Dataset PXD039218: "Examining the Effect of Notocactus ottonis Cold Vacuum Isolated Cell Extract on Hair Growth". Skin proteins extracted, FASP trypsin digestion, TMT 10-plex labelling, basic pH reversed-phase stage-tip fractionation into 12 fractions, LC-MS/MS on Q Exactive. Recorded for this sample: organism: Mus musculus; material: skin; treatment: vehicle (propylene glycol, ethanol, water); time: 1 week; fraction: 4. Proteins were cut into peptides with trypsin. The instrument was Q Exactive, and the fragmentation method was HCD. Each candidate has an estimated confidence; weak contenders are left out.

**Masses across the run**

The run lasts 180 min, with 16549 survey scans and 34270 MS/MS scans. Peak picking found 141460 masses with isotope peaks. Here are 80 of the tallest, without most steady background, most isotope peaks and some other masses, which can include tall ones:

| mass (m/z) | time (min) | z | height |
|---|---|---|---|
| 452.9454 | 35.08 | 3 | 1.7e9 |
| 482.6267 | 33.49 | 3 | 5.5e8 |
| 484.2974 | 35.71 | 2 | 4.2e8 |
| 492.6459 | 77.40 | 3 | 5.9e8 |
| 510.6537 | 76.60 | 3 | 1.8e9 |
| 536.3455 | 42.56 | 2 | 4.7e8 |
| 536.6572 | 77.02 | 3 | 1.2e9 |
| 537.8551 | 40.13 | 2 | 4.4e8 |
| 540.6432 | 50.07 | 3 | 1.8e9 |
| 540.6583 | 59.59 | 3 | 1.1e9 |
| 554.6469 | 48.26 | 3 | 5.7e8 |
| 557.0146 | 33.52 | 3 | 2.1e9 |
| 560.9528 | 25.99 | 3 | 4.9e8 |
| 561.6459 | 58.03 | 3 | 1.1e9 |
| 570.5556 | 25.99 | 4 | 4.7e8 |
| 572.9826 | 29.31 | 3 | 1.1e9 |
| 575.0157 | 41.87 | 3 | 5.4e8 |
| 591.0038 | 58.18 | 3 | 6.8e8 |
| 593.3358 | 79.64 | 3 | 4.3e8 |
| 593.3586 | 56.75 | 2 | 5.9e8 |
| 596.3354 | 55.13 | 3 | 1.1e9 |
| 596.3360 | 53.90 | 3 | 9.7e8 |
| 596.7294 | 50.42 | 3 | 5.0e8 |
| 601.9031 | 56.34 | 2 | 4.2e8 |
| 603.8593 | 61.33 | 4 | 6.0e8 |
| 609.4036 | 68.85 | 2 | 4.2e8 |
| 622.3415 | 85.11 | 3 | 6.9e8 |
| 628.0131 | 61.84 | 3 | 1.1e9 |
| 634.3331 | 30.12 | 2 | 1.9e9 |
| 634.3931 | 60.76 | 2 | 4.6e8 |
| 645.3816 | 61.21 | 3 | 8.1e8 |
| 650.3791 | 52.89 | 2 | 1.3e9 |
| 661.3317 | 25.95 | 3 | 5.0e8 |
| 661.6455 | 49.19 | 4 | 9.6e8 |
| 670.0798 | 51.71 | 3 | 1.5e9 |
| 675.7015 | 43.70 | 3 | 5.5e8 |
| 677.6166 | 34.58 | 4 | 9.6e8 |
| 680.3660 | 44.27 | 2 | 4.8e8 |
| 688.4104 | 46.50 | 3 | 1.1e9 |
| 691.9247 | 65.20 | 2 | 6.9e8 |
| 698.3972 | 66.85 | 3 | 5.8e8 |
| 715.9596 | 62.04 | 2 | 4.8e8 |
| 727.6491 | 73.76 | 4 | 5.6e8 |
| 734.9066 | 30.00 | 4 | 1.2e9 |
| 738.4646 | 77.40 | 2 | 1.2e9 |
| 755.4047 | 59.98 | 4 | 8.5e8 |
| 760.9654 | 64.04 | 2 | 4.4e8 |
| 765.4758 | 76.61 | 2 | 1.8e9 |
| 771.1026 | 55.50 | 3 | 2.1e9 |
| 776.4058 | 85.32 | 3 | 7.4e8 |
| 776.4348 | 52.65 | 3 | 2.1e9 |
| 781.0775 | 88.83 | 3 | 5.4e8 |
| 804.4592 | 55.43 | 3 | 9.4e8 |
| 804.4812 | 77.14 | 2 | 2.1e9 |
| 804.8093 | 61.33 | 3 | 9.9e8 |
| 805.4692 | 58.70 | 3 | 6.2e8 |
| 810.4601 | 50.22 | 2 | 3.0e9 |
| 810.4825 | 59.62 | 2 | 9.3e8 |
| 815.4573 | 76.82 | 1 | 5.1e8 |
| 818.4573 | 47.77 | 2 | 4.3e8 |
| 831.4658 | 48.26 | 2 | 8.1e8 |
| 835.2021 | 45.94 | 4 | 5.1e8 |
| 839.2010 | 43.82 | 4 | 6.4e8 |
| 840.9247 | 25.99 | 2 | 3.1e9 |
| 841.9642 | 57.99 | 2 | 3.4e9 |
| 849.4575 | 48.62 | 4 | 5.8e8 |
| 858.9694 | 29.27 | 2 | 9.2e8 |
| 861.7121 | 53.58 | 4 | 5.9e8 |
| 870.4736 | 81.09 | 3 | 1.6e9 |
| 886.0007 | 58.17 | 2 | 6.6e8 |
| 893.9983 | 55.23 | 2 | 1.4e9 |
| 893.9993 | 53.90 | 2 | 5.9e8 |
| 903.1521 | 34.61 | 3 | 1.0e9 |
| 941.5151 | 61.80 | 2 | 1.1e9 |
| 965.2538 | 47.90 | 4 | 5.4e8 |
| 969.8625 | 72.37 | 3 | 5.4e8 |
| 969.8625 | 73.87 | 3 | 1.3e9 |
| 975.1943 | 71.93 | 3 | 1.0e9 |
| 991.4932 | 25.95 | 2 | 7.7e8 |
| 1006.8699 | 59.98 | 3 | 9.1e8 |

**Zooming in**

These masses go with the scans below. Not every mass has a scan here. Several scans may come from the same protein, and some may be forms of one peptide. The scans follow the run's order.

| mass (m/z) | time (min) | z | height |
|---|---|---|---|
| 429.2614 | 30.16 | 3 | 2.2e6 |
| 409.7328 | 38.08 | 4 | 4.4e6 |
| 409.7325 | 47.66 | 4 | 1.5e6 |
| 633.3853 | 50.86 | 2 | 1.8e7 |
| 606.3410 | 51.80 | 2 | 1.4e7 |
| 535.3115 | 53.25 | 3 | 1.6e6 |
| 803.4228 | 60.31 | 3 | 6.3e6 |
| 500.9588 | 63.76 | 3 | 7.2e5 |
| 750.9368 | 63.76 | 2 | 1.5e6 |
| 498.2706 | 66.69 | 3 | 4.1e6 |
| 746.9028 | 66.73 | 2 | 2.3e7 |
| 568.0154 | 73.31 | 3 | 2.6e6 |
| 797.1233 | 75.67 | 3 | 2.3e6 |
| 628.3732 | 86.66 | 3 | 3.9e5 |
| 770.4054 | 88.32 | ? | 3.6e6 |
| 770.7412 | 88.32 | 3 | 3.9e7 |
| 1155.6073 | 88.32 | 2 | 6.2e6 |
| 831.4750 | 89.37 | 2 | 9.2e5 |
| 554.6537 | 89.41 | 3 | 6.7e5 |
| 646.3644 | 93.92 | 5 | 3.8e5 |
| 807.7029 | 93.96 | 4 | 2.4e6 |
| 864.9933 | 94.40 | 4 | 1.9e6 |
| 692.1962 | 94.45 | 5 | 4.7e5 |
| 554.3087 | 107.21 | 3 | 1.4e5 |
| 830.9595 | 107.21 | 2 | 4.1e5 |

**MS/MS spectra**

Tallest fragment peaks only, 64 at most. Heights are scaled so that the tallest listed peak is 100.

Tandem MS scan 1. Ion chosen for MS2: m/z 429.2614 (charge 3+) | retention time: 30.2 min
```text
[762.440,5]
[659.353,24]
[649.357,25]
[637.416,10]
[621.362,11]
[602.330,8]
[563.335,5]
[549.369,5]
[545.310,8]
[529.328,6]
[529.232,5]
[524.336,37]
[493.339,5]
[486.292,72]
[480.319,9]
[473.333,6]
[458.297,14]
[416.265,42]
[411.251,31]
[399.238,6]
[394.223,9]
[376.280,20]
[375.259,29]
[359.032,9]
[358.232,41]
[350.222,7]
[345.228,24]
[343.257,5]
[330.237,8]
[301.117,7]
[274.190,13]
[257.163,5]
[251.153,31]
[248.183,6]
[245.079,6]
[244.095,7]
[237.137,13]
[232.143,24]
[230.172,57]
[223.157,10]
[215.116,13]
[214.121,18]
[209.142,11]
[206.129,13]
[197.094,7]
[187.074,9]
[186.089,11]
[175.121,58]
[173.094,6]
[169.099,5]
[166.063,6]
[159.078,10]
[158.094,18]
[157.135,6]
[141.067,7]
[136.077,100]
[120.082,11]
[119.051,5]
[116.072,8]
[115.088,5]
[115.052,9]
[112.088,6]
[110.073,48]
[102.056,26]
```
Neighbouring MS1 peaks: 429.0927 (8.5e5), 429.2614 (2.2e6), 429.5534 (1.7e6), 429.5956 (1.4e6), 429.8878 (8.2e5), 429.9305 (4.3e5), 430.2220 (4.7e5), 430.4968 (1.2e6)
Candidates, best first:
1) [TMT6plex]-QQYILHVR [confident]
Interpreted peaks: imm H = 110.073 | imm R-NH3 = 112.088 | imm Y = 136.077 | y1-NH3 = 158.094 | y1 = 175.121 | y3(2+) = 206.129 | internal-HV-CO = 209.142 | internal-LH-CO = 223.157 | cleaved tag = 230.172 | internal-HV = 237.137 | internal-LH = 251.153 | y2-NH3 = 257.163 | y2 = 274.190 | a1 = 330.237 | internal-LHV = 350.222 | b1 = 358.232 | y3-NH3 = 394.223 | y3 = 411.251 | a2 = 458.297 | b2 = 486.292 | y4 = 524.336 | a3 = 621.362 | y5 = 637.416 | b3 = 649.357 | b4 = 762.440

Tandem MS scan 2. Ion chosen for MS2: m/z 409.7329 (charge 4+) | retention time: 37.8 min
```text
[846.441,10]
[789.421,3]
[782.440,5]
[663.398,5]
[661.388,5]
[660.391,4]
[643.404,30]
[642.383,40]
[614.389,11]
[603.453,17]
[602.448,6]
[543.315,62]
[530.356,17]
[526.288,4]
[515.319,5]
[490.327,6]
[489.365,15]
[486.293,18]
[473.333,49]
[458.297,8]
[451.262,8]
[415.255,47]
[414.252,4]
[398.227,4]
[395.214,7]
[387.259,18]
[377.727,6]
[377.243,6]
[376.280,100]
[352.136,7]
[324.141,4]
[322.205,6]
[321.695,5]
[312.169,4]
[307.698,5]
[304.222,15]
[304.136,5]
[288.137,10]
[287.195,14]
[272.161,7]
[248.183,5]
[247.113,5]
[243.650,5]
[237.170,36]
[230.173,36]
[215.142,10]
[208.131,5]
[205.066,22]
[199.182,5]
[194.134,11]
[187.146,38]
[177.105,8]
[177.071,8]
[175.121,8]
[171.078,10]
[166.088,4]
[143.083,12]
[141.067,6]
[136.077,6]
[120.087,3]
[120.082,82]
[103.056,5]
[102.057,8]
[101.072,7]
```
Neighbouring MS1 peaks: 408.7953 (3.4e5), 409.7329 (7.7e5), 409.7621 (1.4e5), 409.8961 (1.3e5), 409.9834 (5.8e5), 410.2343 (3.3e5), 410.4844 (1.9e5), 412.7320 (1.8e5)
Candidates, best first:
1) [TMT6plex]-GQQLVM[Oxidation]M[Oxidation]PNK[TMT6plex] [leaning]
2) [TMT6plex]-GQQVLM[Oxidation]M[Oxidation]PNK[TMT6plex] [doubtful]
The peaks leave doubt about the order of one residue pair.
Interpreted peaks, assuming the first: imm Q = 101.072 | cleaved tag = 230.173 | b1 = 287.195 | y1 = 376.280 | a2 = 387.259 | b2-NH3 = 398.227 | b2 = 415.255 | y2 = 490.327 | a3 = 515.319 | b3-NH3 = 526.288 | b3 = 543.315

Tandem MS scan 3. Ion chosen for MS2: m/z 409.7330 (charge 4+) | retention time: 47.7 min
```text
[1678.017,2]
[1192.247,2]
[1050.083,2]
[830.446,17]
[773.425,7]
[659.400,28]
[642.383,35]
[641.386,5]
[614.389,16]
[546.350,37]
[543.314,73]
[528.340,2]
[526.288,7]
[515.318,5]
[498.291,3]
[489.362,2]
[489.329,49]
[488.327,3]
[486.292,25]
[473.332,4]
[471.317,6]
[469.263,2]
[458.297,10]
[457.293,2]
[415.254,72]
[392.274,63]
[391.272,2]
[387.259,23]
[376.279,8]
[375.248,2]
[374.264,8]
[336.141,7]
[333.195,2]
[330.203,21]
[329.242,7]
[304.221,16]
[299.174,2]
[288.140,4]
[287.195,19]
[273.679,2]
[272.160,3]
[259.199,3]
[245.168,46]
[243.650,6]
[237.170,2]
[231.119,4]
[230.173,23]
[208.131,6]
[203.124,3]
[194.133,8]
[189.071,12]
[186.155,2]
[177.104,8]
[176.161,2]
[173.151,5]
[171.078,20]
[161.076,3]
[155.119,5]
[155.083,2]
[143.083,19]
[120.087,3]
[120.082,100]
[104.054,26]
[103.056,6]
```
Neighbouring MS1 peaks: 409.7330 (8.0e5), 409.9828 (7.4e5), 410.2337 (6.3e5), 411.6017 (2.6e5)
Candidates, best first:
1) [TMT6plex]-GQQLVM[Oxidation]M[Oxidation]PNK[TMT6plex] [leaning]
Interpreted peaks: imm M = 104.054 | a1 = 259.199 | b1 = 287.195 | y1 = 376.279 | a2 = 387.259 | b2 = 415.254 | a3 = 515.318 | b3-NH3 = 526.288 | b3 = 543.314

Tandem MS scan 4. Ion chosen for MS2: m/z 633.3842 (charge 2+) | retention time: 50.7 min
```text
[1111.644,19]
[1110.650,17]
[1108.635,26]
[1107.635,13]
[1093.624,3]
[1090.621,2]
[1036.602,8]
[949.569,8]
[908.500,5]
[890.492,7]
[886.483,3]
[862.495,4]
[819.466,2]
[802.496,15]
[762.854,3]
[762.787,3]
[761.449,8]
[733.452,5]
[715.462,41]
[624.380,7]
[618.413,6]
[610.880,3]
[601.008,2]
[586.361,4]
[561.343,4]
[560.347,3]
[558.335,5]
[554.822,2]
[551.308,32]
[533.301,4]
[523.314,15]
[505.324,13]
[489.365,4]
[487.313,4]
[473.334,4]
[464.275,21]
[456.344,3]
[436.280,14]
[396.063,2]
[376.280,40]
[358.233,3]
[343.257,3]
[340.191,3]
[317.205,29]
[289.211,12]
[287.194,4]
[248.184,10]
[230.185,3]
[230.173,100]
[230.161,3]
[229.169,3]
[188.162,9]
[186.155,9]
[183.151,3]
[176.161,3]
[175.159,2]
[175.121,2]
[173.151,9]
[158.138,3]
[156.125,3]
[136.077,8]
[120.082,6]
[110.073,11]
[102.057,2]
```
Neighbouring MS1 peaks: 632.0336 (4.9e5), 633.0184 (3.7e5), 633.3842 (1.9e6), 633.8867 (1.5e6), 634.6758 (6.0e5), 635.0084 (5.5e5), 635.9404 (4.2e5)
Candidates, best first:
1) [TMT6plex]-SFSPLEK[TMT6plex] [confident]
Interpreted peaks: imm E = 102.057 | imm F = 120.082 | cleaved tag = 230.173 | a1 = 289.211 | b1 = 317.205 | internal-PLE = 340.191 | y4(2+) = 358.233 | y1 = 376.280 | a2 = 436.280 | b2 = 464.275 | y2-H2O = 487.313 | y2 = 505.324 | a3 = 523.314 | b3-H2O = 533.301 | b3 = 551.308 | y3 = 618.413 | p-H2O(2+) = 624.380 | y4 = 715.462 | a5 = 733.452 | b5 = 761.449 | y5 = 802.496 | a6 = 862.495 | b6 = 890.492 | y6 = 949.569

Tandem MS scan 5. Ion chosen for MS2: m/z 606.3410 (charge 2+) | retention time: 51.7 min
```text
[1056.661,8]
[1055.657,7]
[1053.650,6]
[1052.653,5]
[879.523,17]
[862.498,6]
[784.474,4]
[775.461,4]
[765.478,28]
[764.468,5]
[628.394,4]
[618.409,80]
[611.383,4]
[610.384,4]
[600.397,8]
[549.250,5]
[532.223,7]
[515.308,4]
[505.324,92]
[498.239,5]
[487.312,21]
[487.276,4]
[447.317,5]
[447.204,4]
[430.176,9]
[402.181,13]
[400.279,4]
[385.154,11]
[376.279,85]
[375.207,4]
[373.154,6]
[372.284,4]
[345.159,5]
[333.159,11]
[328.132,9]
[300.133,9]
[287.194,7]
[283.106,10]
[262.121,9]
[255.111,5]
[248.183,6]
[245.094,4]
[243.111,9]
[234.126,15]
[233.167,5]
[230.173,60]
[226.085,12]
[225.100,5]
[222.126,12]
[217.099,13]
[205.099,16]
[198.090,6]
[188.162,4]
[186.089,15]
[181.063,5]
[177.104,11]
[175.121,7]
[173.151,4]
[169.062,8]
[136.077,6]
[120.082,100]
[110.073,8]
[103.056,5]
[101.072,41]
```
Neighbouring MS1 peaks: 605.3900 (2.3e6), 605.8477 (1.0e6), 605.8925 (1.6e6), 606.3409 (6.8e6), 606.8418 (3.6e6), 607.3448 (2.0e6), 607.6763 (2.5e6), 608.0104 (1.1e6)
Candidates, best first:
1) FGQNFLEK[TMT6plex] [confident]
Interpreted peaks: imm Q = 101.072 | imm F = 120.082 | a2 = 177.104 | internal-GQ = 186.089 | b2 = 205.099 | cleaved tag = 230.173 | internal-NF-CO = 234.126 | internal-QN = 243.111 | internal-NF = 262.121 | internal-GQN = 300.133 | b3 = 333.159 | internal-NFL = 375.207 | y1 = 376.279 | b4-NH3 = 430.176 | b4 = 447.204 | y2-H2O = 487.312 | y2 = 505.324 | y3-H2O = 600.397 | y3 = 618.409 | y4 = 765.478 | y5-NH3 = 862.498 | y5 = 879.523

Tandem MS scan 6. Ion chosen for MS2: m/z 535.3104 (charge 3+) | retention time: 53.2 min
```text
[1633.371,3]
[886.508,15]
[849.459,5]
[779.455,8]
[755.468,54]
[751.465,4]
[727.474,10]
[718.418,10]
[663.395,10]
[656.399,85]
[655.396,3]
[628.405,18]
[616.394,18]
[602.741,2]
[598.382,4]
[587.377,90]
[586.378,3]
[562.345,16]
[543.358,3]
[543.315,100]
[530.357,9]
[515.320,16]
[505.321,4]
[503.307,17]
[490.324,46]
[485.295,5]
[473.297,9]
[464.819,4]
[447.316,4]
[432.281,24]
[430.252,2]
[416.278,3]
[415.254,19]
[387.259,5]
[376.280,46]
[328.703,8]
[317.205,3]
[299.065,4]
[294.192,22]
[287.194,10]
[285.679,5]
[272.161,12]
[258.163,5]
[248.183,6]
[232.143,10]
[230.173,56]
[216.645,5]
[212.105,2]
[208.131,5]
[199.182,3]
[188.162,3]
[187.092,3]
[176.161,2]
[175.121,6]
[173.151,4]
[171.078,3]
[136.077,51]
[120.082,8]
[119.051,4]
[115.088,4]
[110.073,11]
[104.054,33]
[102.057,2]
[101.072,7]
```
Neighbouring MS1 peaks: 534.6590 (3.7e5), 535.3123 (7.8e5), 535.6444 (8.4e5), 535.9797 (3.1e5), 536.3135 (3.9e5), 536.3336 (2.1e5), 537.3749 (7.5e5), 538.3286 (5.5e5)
Candidates, best first:
1) [TMT6plex]-GQQLVMMPNK[TMT6plex] [confident]
Interpreted peaks: imm Q = 101.072 | imm M = 104.054 | internal-PN = 212.105 | cleaved tag = 230.173 | y3-NH3(2+) = 285.679 | b1 = 287.194 | y3(2+) = 294.192 | y1 = 376.280 | a2 = 387.259 | b2 = 415.254 | y2-NH3 = 473.297 | y2 = 490.324 | a3 = 515.320 | b3 = 543.315 | y3 = 587.377 | a4 = 628.405 | b4 = 656.399 | y4 = 718.418 | a5 = 727.474 | b5 = 755.468 | y5 = 849.459 | b6 = 886.508

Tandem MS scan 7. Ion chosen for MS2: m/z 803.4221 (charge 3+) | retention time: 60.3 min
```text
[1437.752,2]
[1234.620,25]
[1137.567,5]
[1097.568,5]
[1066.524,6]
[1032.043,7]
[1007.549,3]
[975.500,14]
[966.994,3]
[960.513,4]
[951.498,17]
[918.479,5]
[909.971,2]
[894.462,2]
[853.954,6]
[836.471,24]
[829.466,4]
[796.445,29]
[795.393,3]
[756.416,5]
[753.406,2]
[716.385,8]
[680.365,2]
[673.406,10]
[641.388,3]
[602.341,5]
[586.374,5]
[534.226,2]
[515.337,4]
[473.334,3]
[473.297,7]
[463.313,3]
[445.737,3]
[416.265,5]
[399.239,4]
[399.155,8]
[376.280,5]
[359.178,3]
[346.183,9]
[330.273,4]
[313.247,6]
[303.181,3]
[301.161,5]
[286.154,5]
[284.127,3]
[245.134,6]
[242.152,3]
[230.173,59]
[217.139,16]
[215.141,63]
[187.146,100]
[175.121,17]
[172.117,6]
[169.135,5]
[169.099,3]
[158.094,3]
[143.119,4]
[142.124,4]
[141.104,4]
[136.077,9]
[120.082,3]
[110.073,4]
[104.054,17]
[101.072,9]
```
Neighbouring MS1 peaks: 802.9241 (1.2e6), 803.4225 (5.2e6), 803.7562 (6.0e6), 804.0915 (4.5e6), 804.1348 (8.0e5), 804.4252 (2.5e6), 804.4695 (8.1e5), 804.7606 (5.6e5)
Candidates, best first:
1) TLMLNEDK[TMT6plex]PADDYSAVLQR [confident]
Interpreted peaks: imm Q = 101.072 | imm M = 104.054 | imm Y = 136.077 | internal-PA-CO = 141.104 | y1-NH3 = 158.094 | internal-PA = 169.099 | y1 = 175.121 | a2 = 187.146 | b2 = 215.141 | internal-LM-CO = 217.139 | cleaved tag = 230.173 | internal-LQ = 242.152 | internal-LM = 245.134 | internal-PAD = 284.127 | y2-NH3 = 286.154 | y2 = 303.181 | b3 = 346.183 | internal-MLN = 359.178 | internal-PADD = 399.155 | y3-NH3 = 399.239 | y3 = 416.265 | internal-DK[TMT6plex] = 473.297 | y4 = 515.337 | y5 = 586.374 | internal-EDK[TMT6plex] = 602.341 | internal-DK[TMT6plex]PA = 641.388 | y6 = 673.406 | internal-NEDK[TMT6plex] = 716.385 | y12(2+) = 796.445 | y7 = 836.471 | y13(2+) = 853.954 | y14-NH3(2+) = 909.971 | y14(2+) = 918.479 | y8 = 951.498 | y15-NH3(2+) = 966.994 | y15(2+) = 975.500 | y16(2+) = 1032.043 | y9 = 1066.524 | y17(2+) = 1097.568 | y10 = 1137.567 | y11 = 1234.620

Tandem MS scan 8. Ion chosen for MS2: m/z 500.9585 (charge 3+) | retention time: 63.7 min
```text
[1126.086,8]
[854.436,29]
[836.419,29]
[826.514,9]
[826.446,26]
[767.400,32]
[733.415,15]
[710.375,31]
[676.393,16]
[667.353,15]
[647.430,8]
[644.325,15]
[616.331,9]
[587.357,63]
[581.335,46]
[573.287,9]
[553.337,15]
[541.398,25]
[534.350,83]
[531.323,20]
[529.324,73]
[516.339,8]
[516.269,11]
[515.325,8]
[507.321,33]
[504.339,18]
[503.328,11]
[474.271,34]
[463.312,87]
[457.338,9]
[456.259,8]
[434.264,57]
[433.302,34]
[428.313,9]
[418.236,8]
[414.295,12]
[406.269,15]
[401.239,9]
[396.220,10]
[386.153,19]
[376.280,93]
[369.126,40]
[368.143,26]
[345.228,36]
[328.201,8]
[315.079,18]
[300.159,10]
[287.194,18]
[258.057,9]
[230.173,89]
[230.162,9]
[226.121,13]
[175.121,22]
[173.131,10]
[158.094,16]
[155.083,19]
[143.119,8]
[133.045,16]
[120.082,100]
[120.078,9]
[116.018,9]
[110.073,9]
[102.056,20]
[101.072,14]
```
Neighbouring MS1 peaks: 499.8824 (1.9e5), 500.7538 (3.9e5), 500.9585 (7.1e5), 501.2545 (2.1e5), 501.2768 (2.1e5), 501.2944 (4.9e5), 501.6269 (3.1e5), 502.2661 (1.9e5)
Candidates, best first:
1) [TMT6plex]-GFFEGSIASK[TMT6plex] [confident]
Interpreted peaks: imm E = 102.056 | imm F = 120.082 | cleaved tag = 230.173 | b1 = 287.194 | y1 = 376.280 | a2 = 406.269 | b2 = 434.264 | y2 = 463.312 | y3-H2O = 516.339 | y3 = 534.350 | a3 = 553.337 | b3 = 581.335 | y4 = 647.430 | b4 = 710.375 | b5 = 767.400 | b6-H2O = 836.419 | b6 = 854.436

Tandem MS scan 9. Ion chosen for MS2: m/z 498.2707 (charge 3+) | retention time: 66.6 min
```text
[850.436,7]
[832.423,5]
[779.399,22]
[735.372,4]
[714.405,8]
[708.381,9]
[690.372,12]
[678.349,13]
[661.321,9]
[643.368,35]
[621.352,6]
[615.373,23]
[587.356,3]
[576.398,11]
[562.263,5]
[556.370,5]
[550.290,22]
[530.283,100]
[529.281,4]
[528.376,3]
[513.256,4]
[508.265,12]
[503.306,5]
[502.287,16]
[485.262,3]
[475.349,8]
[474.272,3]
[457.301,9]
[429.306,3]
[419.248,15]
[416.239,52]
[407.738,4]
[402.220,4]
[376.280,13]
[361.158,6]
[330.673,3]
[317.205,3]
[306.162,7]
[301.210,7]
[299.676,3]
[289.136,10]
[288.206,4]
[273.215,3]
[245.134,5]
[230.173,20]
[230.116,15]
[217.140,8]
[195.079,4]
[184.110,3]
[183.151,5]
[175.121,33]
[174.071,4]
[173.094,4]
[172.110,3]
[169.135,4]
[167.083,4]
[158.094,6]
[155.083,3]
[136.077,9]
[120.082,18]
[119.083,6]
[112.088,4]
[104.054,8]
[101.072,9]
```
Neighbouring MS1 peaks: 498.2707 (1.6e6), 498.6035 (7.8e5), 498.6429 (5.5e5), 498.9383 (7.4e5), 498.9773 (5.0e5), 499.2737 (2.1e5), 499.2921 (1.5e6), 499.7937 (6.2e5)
Candidates, best first:
1) [TMT6plex]-ADNLATQMLMR [confident]
Interpreted peaks: imm Q = 101.072 | imm M = 104.054 | imm R-NH3 = 112.088 | internal-AT-H2O = 155.083 | y1-NH3 = 158.094 | internal-AT = 173.094 | y1 = 175.121 | internal-ML-CO = 217.140 | internal-TQ = 230.116 | cleaved tag = 230.173 | internal-ML = 245.134 | a1 = 273.215 | y2-NH3 = 289.136 | b1 = 301.210 | y2 = 306.162 | internal-TQM = 361.158 | y3-NH3 = 402.220 | b2 = 416.239 | y3 = 419.248 | a3 = 502.287 | b3-NH3 = 513.256 | b3 = 530.283 | y4 = 550.290 | a4 = 615.373 | b4 = 643.368 | y5-NH3 = 661.321 | y5 = 678.349 | b5 = 714.405 | y6 = 779.399 | y7-H2O = 832.423 | y7 = 850.436

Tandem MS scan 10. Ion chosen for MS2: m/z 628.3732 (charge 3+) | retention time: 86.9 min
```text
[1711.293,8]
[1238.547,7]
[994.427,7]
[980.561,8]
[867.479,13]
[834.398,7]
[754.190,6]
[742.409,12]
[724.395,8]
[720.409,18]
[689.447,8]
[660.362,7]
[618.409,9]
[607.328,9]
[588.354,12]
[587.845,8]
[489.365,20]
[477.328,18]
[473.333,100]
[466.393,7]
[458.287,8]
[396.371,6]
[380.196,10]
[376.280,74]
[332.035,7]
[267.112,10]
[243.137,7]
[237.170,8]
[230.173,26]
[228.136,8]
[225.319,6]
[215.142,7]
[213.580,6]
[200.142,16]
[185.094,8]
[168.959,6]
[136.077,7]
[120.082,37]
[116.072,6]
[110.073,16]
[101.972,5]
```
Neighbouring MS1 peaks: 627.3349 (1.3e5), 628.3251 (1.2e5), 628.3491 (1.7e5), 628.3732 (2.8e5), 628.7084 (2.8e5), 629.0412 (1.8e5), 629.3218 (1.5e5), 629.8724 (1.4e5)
Candidates, best first:
1) NIIHELFLTTLDPK[TMT6plex] [confident]
Interpreted peaks: imm H = 110.073 | imm F = 120.082 | a2 = 200.142 | internal-LT = 215.142 | b2 = 228.136 | cleaved tag = 230.173 | y2(2+) = 237.170 | internal-EL = 243.137 | internal-HE = 267.112 | y1 = 376.280 | internal-IHE = 380.196 | y2 = 473.333 | y3 = 588.354 | b5 = 607.328 | b6 = 720.409 | b7 = 867.479 | b8 = 980.561

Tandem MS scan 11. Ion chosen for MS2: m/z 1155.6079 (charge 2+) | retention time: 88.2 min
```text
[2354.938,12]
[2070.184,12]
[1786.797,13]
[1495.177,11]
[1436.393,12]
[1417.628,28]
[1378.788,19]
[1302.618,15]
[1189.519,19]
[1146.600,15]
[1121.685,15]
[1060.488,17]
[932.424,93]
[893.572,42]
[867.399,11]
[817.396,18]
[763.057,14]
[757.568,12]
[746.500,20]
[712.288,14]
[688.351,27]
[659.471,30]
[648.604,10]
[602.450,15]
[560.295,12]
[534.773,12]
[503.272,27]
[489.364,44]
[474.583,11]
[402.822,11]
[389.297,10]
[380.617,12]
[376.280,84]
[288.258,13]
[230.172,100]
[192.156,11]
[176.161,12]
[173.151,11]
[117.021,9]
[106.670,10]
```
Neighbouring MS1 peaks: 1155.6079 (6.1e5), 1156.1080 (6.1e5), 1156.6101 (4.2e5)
Candidates, best first:
1) [TMT6plex]-SGEGQEDAGELDFSGLLK[TMT6plex] [confident]
Interpreted peaks: cleaved tag = 230.172 | y1 = 376.280 | y2 = 489.364 | b3 = 503.272 | b4 = 560.295 | y3 = 602.450 | y4 = 659.471 | b5 = 688.351 | y5 = 746.500 | b6 = 817.396 | y6 = 893.572 | b7 = 932.424 | b9 = 1060.488 | y8 = 1121.685 | p-H2O(2+) = 1146.600 | b10 = 1189.519 | b11 = 1302.618 | y11 = 1378.788 | b12 = 1417.628

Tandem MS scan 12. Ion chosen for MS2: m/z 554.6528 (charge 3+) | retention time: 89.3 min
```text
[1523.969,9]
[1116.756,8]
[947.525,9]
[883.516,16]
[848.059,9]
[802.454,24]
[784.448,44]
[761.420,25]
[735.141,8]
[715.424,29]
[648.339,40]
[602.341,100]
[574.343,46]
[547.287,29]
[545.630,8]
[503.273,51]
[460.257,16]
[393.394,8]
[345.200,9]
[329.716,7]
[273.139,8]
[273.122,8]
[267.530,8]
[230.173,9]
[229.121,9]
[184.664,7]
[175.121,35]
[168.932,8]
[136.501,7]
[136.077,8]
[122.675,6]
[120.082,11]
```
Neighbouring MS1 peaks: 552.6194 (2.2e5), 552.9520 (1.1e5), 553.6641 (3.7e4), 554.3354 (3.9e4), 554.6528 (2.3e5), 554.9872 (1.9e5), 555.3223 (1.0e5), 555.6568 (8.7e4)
Candidates, best first:
1) [TMT6plex]-DTGVISVLTSGLDR [confident]
Interpreted peaks: y1 = 175.121 | internal-LD = 229.121 | cleaved tag = 230.173 | y2-NH3 = 273.122 | b1 = 345.200 | y4 = 460.257 | b3 = 503.273 | y5 = 547.287 | a4 = 574.343 | b4 = 602.341 | y6 = 648.339 | b5 = 715.424 | y7 = 761.420 | b6-H2O = 784.448 | b6 = 802.454 | b7-H2O = 883.516 | y9 = 947.525

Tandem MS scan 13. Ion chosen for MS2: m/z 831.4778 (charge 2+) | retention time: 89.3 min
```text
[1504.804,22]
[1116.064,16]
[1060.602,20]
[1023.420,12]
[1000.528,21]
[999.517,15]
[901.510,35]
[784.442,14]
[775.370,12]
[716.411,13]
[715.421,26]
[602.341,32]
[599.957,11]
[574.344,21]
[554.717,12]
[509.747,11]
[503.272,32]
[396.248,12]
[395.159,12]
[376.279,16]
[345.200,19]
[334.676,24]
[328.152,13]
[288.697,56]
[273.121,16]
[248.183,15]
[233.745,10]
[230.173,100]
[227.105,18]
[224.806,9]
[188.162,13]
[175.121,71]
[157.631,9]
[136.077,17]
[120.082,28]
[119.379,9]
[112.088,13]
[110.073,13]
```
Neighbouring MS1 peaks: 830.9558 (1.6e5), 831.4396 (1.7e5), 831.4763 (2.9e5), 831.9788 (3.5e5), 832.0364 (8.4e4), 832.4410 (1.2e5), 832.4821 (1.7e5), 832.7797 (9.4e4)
The same neutral mass as scan 12, in a different charge state and at about the same time. Recurring here: scan 12's b1, b3, b4, b5 and y1.
Candidates, best first:
1) [TMT6plex]-DTGVISVLTSGLDR [fairly confident]
Interpreted peaks: imm R-NH3 = 112.088 | y1 = 175.121 | cleaved tag = 230.173 | y2-NH3 = 273.121 | b1 = 345.200 | b3 = 503.272 | a4 = 574.344 | b4 = 602.341 | b5 = 715.421 | b6-H2O = 784.442 | b7 = 901.510 | y10 = 1060.602

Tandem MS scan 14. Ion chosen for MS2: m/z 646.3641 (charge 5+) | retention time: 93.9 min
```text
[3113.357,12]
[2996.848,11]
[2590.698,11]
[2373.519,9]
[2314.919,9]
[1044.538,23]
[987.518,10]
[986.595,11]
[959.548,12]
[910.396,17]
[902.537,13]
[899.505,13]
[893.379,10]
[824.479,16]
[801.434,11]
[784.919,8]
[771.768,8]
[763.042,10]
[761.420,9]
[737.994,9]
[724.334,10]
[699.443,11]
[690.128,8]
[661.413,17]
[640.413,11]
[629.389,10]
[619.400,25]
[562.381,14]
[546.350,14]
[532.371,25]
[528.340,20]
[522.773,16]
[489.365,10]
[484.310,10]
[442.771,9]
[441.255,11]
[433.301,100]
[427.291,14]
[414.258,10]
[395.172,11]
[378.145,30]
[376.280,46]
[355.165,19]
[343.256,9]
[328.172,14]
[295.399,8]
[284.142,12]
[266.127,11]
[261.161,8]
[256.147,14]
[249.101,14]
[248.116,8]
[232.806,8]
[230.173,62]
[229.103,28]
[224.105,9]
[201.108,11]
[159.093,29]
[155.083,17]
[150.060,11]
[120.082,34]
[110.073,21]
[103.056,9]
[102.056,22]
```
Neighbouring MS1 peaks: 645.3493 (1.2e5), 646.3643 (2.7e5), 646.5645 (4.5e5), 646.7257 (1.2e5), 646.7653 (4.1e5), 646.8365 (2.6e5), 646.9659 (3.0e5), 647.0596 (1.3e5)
Candidates, best first:
1) QHEITDGEITSK[TMT6plex]PMVLFLGPWSVGK[TMT6plex] [fairly confident]
Interpreted peaks: imm E = 102.056 | imm H = 110.073 | imm F = 120.082 | internal-GP = 155.083 | imm W = 159.093 | internal-PM-CO = 201.108 | internal-PM = 229.103 | cleaved tag = 230.173 | b2-H2O = 248.116 | b2-NH3 = 249.101 | internal-PW-CO = 256.147 | internal-LF = 261.161 | b2 = 266.127 | internal-PW = 284.142 | internal-PMV = 328.172 | y1 = 376.280 | b3-NH3 = 378.145 | b3 = 395.172 | y2 = 433.301 | internal-PMVL = 441.255 | y6-H2O(2+) = 442.771 | internal-TSK[TMT6plex]-H2O = 528.340 | y3 = 532.371 | internal-TSK[TMT6plex] = 546.350 | y4 = 619.400 | b6 = 724.334 | b12(2+) = 784.919 | b8-NH3 = 893.379 | y6 = 902.537 | b8 = 910.396

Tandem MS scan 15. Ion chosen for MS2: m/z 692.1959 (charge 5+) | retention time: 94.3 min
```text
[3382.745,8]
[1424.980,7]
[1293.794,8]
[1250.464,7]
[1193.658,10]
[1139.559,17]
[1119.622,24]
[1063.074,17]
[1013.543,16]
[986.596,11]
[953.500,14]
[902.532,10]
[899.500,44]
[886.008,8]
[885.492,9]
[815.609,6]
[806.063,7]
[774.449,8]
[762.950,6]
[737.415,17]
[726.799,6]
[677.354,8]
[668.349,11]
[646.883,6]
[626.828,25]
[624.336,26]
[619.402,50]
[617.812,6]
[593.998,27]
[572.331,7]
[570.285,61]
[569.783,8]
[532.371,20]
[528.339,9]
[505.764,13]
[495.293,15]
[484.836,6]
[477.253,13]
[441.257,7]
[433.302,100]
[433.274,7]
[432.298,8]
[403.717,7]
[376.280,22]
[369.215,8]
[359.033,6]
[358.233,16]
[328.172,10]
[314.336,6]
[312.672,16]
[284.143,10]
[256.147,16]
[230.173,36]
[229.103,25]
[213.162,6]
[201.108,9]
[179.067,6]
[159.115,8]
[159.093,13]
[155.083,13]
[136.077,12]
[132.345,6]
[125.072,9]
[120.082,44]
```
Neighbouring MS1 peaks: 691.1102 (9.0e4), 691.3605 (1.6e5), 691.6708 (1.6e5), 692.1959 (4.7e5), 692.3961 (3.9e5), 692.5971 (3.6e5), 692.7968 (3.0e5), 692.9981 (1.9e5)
Against scan 14, the neutral mass is about 229.16 Da heavier. Shared peaks include that scan's y1, y2, y3, y4 and y6. Moved by the same mass, divided by the ion's charge: scan 14's b2 to 495.293, b3 to 624.336, b6 to 953.500, b8 to 1139.559, b12(2+) to 899.500.
Candidates, best first:
1) [TMT6plex]-QHEITDGEITSK[TMT6plex]PMVLFLGPWSVGK[TMT6plex] [confident]
Interpreted peaks: imm F = 120.082 | internal-GP = 155.083 | imm W = 159.093 | internal-PM-CO = 201.108 | internal-VL = 213.162 | internal-PM = 229.103 | cleaved tag = 230.173 | internal-PW-CO = 256.147 | internal-PW = 284.143 | b3(2+) = 312.672 | internal-PMV = 328.172 | b1 = 358.233 | b4(2+) = 369.215 | y1 = 376.280 | y2 = 433.302 | internal-PMVL = 441.257 | b6(2+) = 477.253 | b2 = 495.293 | b7(2+) = 505.764 | y3 = 532.371 | b8(2+) = 570.285 | y4 = 619.402 | b3 = 624.336 | b9(2+) = 626.828 | b10-H2O(2+) = 668.349 | b10(2+) = 677.354 | b4 = 737.415 | b12(2+) = 899.500 | y6 = 902.532 | b6 = 953.500 | b14(2+) = 1013.543 | b15(2+) = 1063.074 | b16(2+) = 1119.622 | b8 = 1139.559

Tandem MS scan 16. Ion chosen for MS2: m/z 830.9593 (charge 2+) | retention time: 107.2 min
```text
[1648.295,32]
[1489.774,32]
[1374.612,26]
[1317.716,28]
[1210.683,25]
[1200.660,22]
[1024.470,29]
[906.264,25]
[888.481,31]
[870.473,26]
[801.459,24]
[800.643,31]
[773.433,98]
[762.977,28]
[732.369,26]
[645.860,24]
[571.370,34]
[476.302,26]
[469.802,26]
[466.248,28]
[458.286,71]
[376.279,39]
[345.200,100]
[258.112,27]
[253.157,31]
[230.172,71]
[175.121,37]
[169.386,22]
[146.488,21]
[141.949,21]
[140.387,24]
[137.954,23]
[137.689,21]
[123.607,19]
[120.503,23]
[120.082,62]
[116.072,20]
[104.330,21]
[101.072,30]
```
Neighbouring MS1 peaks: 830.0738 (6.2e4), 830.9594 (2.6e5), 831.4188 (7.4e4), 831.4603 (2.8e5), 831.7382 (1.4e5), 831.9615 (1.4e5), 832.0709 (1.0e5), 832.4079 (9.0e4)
Candidates, best first:
1) [TMT6plex]-DLLSDLEQEITR [fairly confident]
Interpreted peaks: imm Q = 101.072 | y1 = 175.121 | cleaved tag = 230.172 | b1 = 345.200 | b2 = 458.286 | b3 = 571.370 | b5 = 773.433 | y7-H2O = 870.473 | y7 = 888.481

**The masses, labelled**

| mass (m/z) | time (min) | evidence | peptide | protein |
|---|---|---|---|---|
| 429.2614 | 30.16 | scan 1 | [TMT6plex]-QQYILHVR | Cdh1 |
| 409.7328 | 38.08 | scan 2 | [TMT6plex]-GQQLVM[Oxidation]M[Oxidation]PNK[TMT6plex] (uncertain) | Gspt2 (or a close relative), if the peptide is right |
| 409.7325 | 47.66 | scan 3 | [TMT6plex]-GQQLVM[Oxidation]M[Oxidation]PNK[TMT6plex] (uncertain) | Gspt2 (or a close relative), if the peptide is right |
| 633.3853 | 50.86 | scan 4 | [TMT6plex]-SFSPLEK[TMT6plex] | Srl |
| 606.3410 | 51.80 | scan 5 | FGQNFLEK[TMT6plex] | Srl |
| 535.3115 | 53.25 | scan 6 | [TMT6plex]-GQQLVMMPNK[TMT6plex] | Gspt2 (or a close relative) |
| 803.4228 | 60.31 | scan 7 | TLMLNEDK[TMT6plex]PADDYSAVLQR | Srl |
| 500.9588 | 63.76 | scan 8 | [TMT6plex]-GFFEGSIASK[TMT6plex] | Copa |
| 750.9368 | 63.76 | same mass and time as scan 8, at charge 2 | [TMT6plex]-GFFEGSIASK[TMT6plex] | Copa |
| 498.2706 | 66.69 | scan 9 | [TMT6plex]-ADNLATQMLMR | Srl |
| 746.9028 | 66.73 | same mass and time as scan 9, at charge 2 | [TMT6plex]-ADNLATQMLMR | Srl |
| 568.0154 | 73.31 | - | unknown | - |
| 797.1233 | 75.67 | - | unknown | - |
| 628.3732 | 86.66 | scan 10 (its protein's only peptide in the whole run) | NIIHELFLTTLDPK[TMT6plex] | Acot9 (rests on one peptide) |
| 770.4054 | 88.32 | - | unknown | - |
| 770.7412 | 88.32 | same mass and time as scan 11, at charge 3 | [TMT6plex]-SGEGQEDAGELDFSGLLK[TMT6plex] | Mybpc1 |
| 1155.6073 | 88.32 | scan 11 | [TMT6plex]-SGEGQEDAGELDFSGLLK[TMT6plex] | Mybpc1 |
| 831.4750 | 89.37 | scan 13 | [TMT6plex]-DTGVISVLTSGLDR | Cdh1 |
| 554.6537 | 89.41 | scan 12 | [TMT6plex]-DTGVISVLTSGLDR | Cdh1 |
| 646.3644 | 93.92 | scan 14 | QHEITDGEITSK[TMT6plex]PMVLFLGPWSVGK[TMT6plex] | Srl |
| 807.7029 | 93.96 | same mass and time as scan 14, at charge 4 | QHEITDGEITSK[TMT6plex]PMVLFLGPWSVGK[TMT6plex] | Srl |
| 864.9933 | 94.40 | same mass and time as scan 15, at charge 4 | [TMT6plex]-QHEITDGEITSK[TMT6plex]PMVLFLGPWSVGK[TMT6plex] | Srl |
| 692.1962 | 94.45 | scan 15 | [TMT6plex]-QHEITDGEITSK[TMT6plex]PMVLFLGPWSVGK[TMT6plex] | Srl |
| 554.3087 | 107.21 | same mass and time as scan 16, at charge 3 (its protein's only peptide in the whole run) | [TMT6plex]-DLLSDLEQEITR | Gle1 (rests on one peptide) |
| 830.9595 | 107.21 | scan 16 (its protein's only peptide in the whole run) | [TMT6plex]-DLLSDLEQEITR | Gle1 (rests on one peptide) |

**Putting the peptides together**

- Scans 1, 12 and 13: 2 peptides of Cadherin-1 (Cdh1, P09803, Mus musculus). These scans cover residues 324-337 and 450-457 of its 884 residues.
- Scans 4, 5, 7, 9, 14 and 15: 5 peptides of Sarcalumenin (Srl, Q7TQ48, Mus musculus). These scans cover residues 40-58, 81-105, 157-171 and 256-266 of its 472 residues.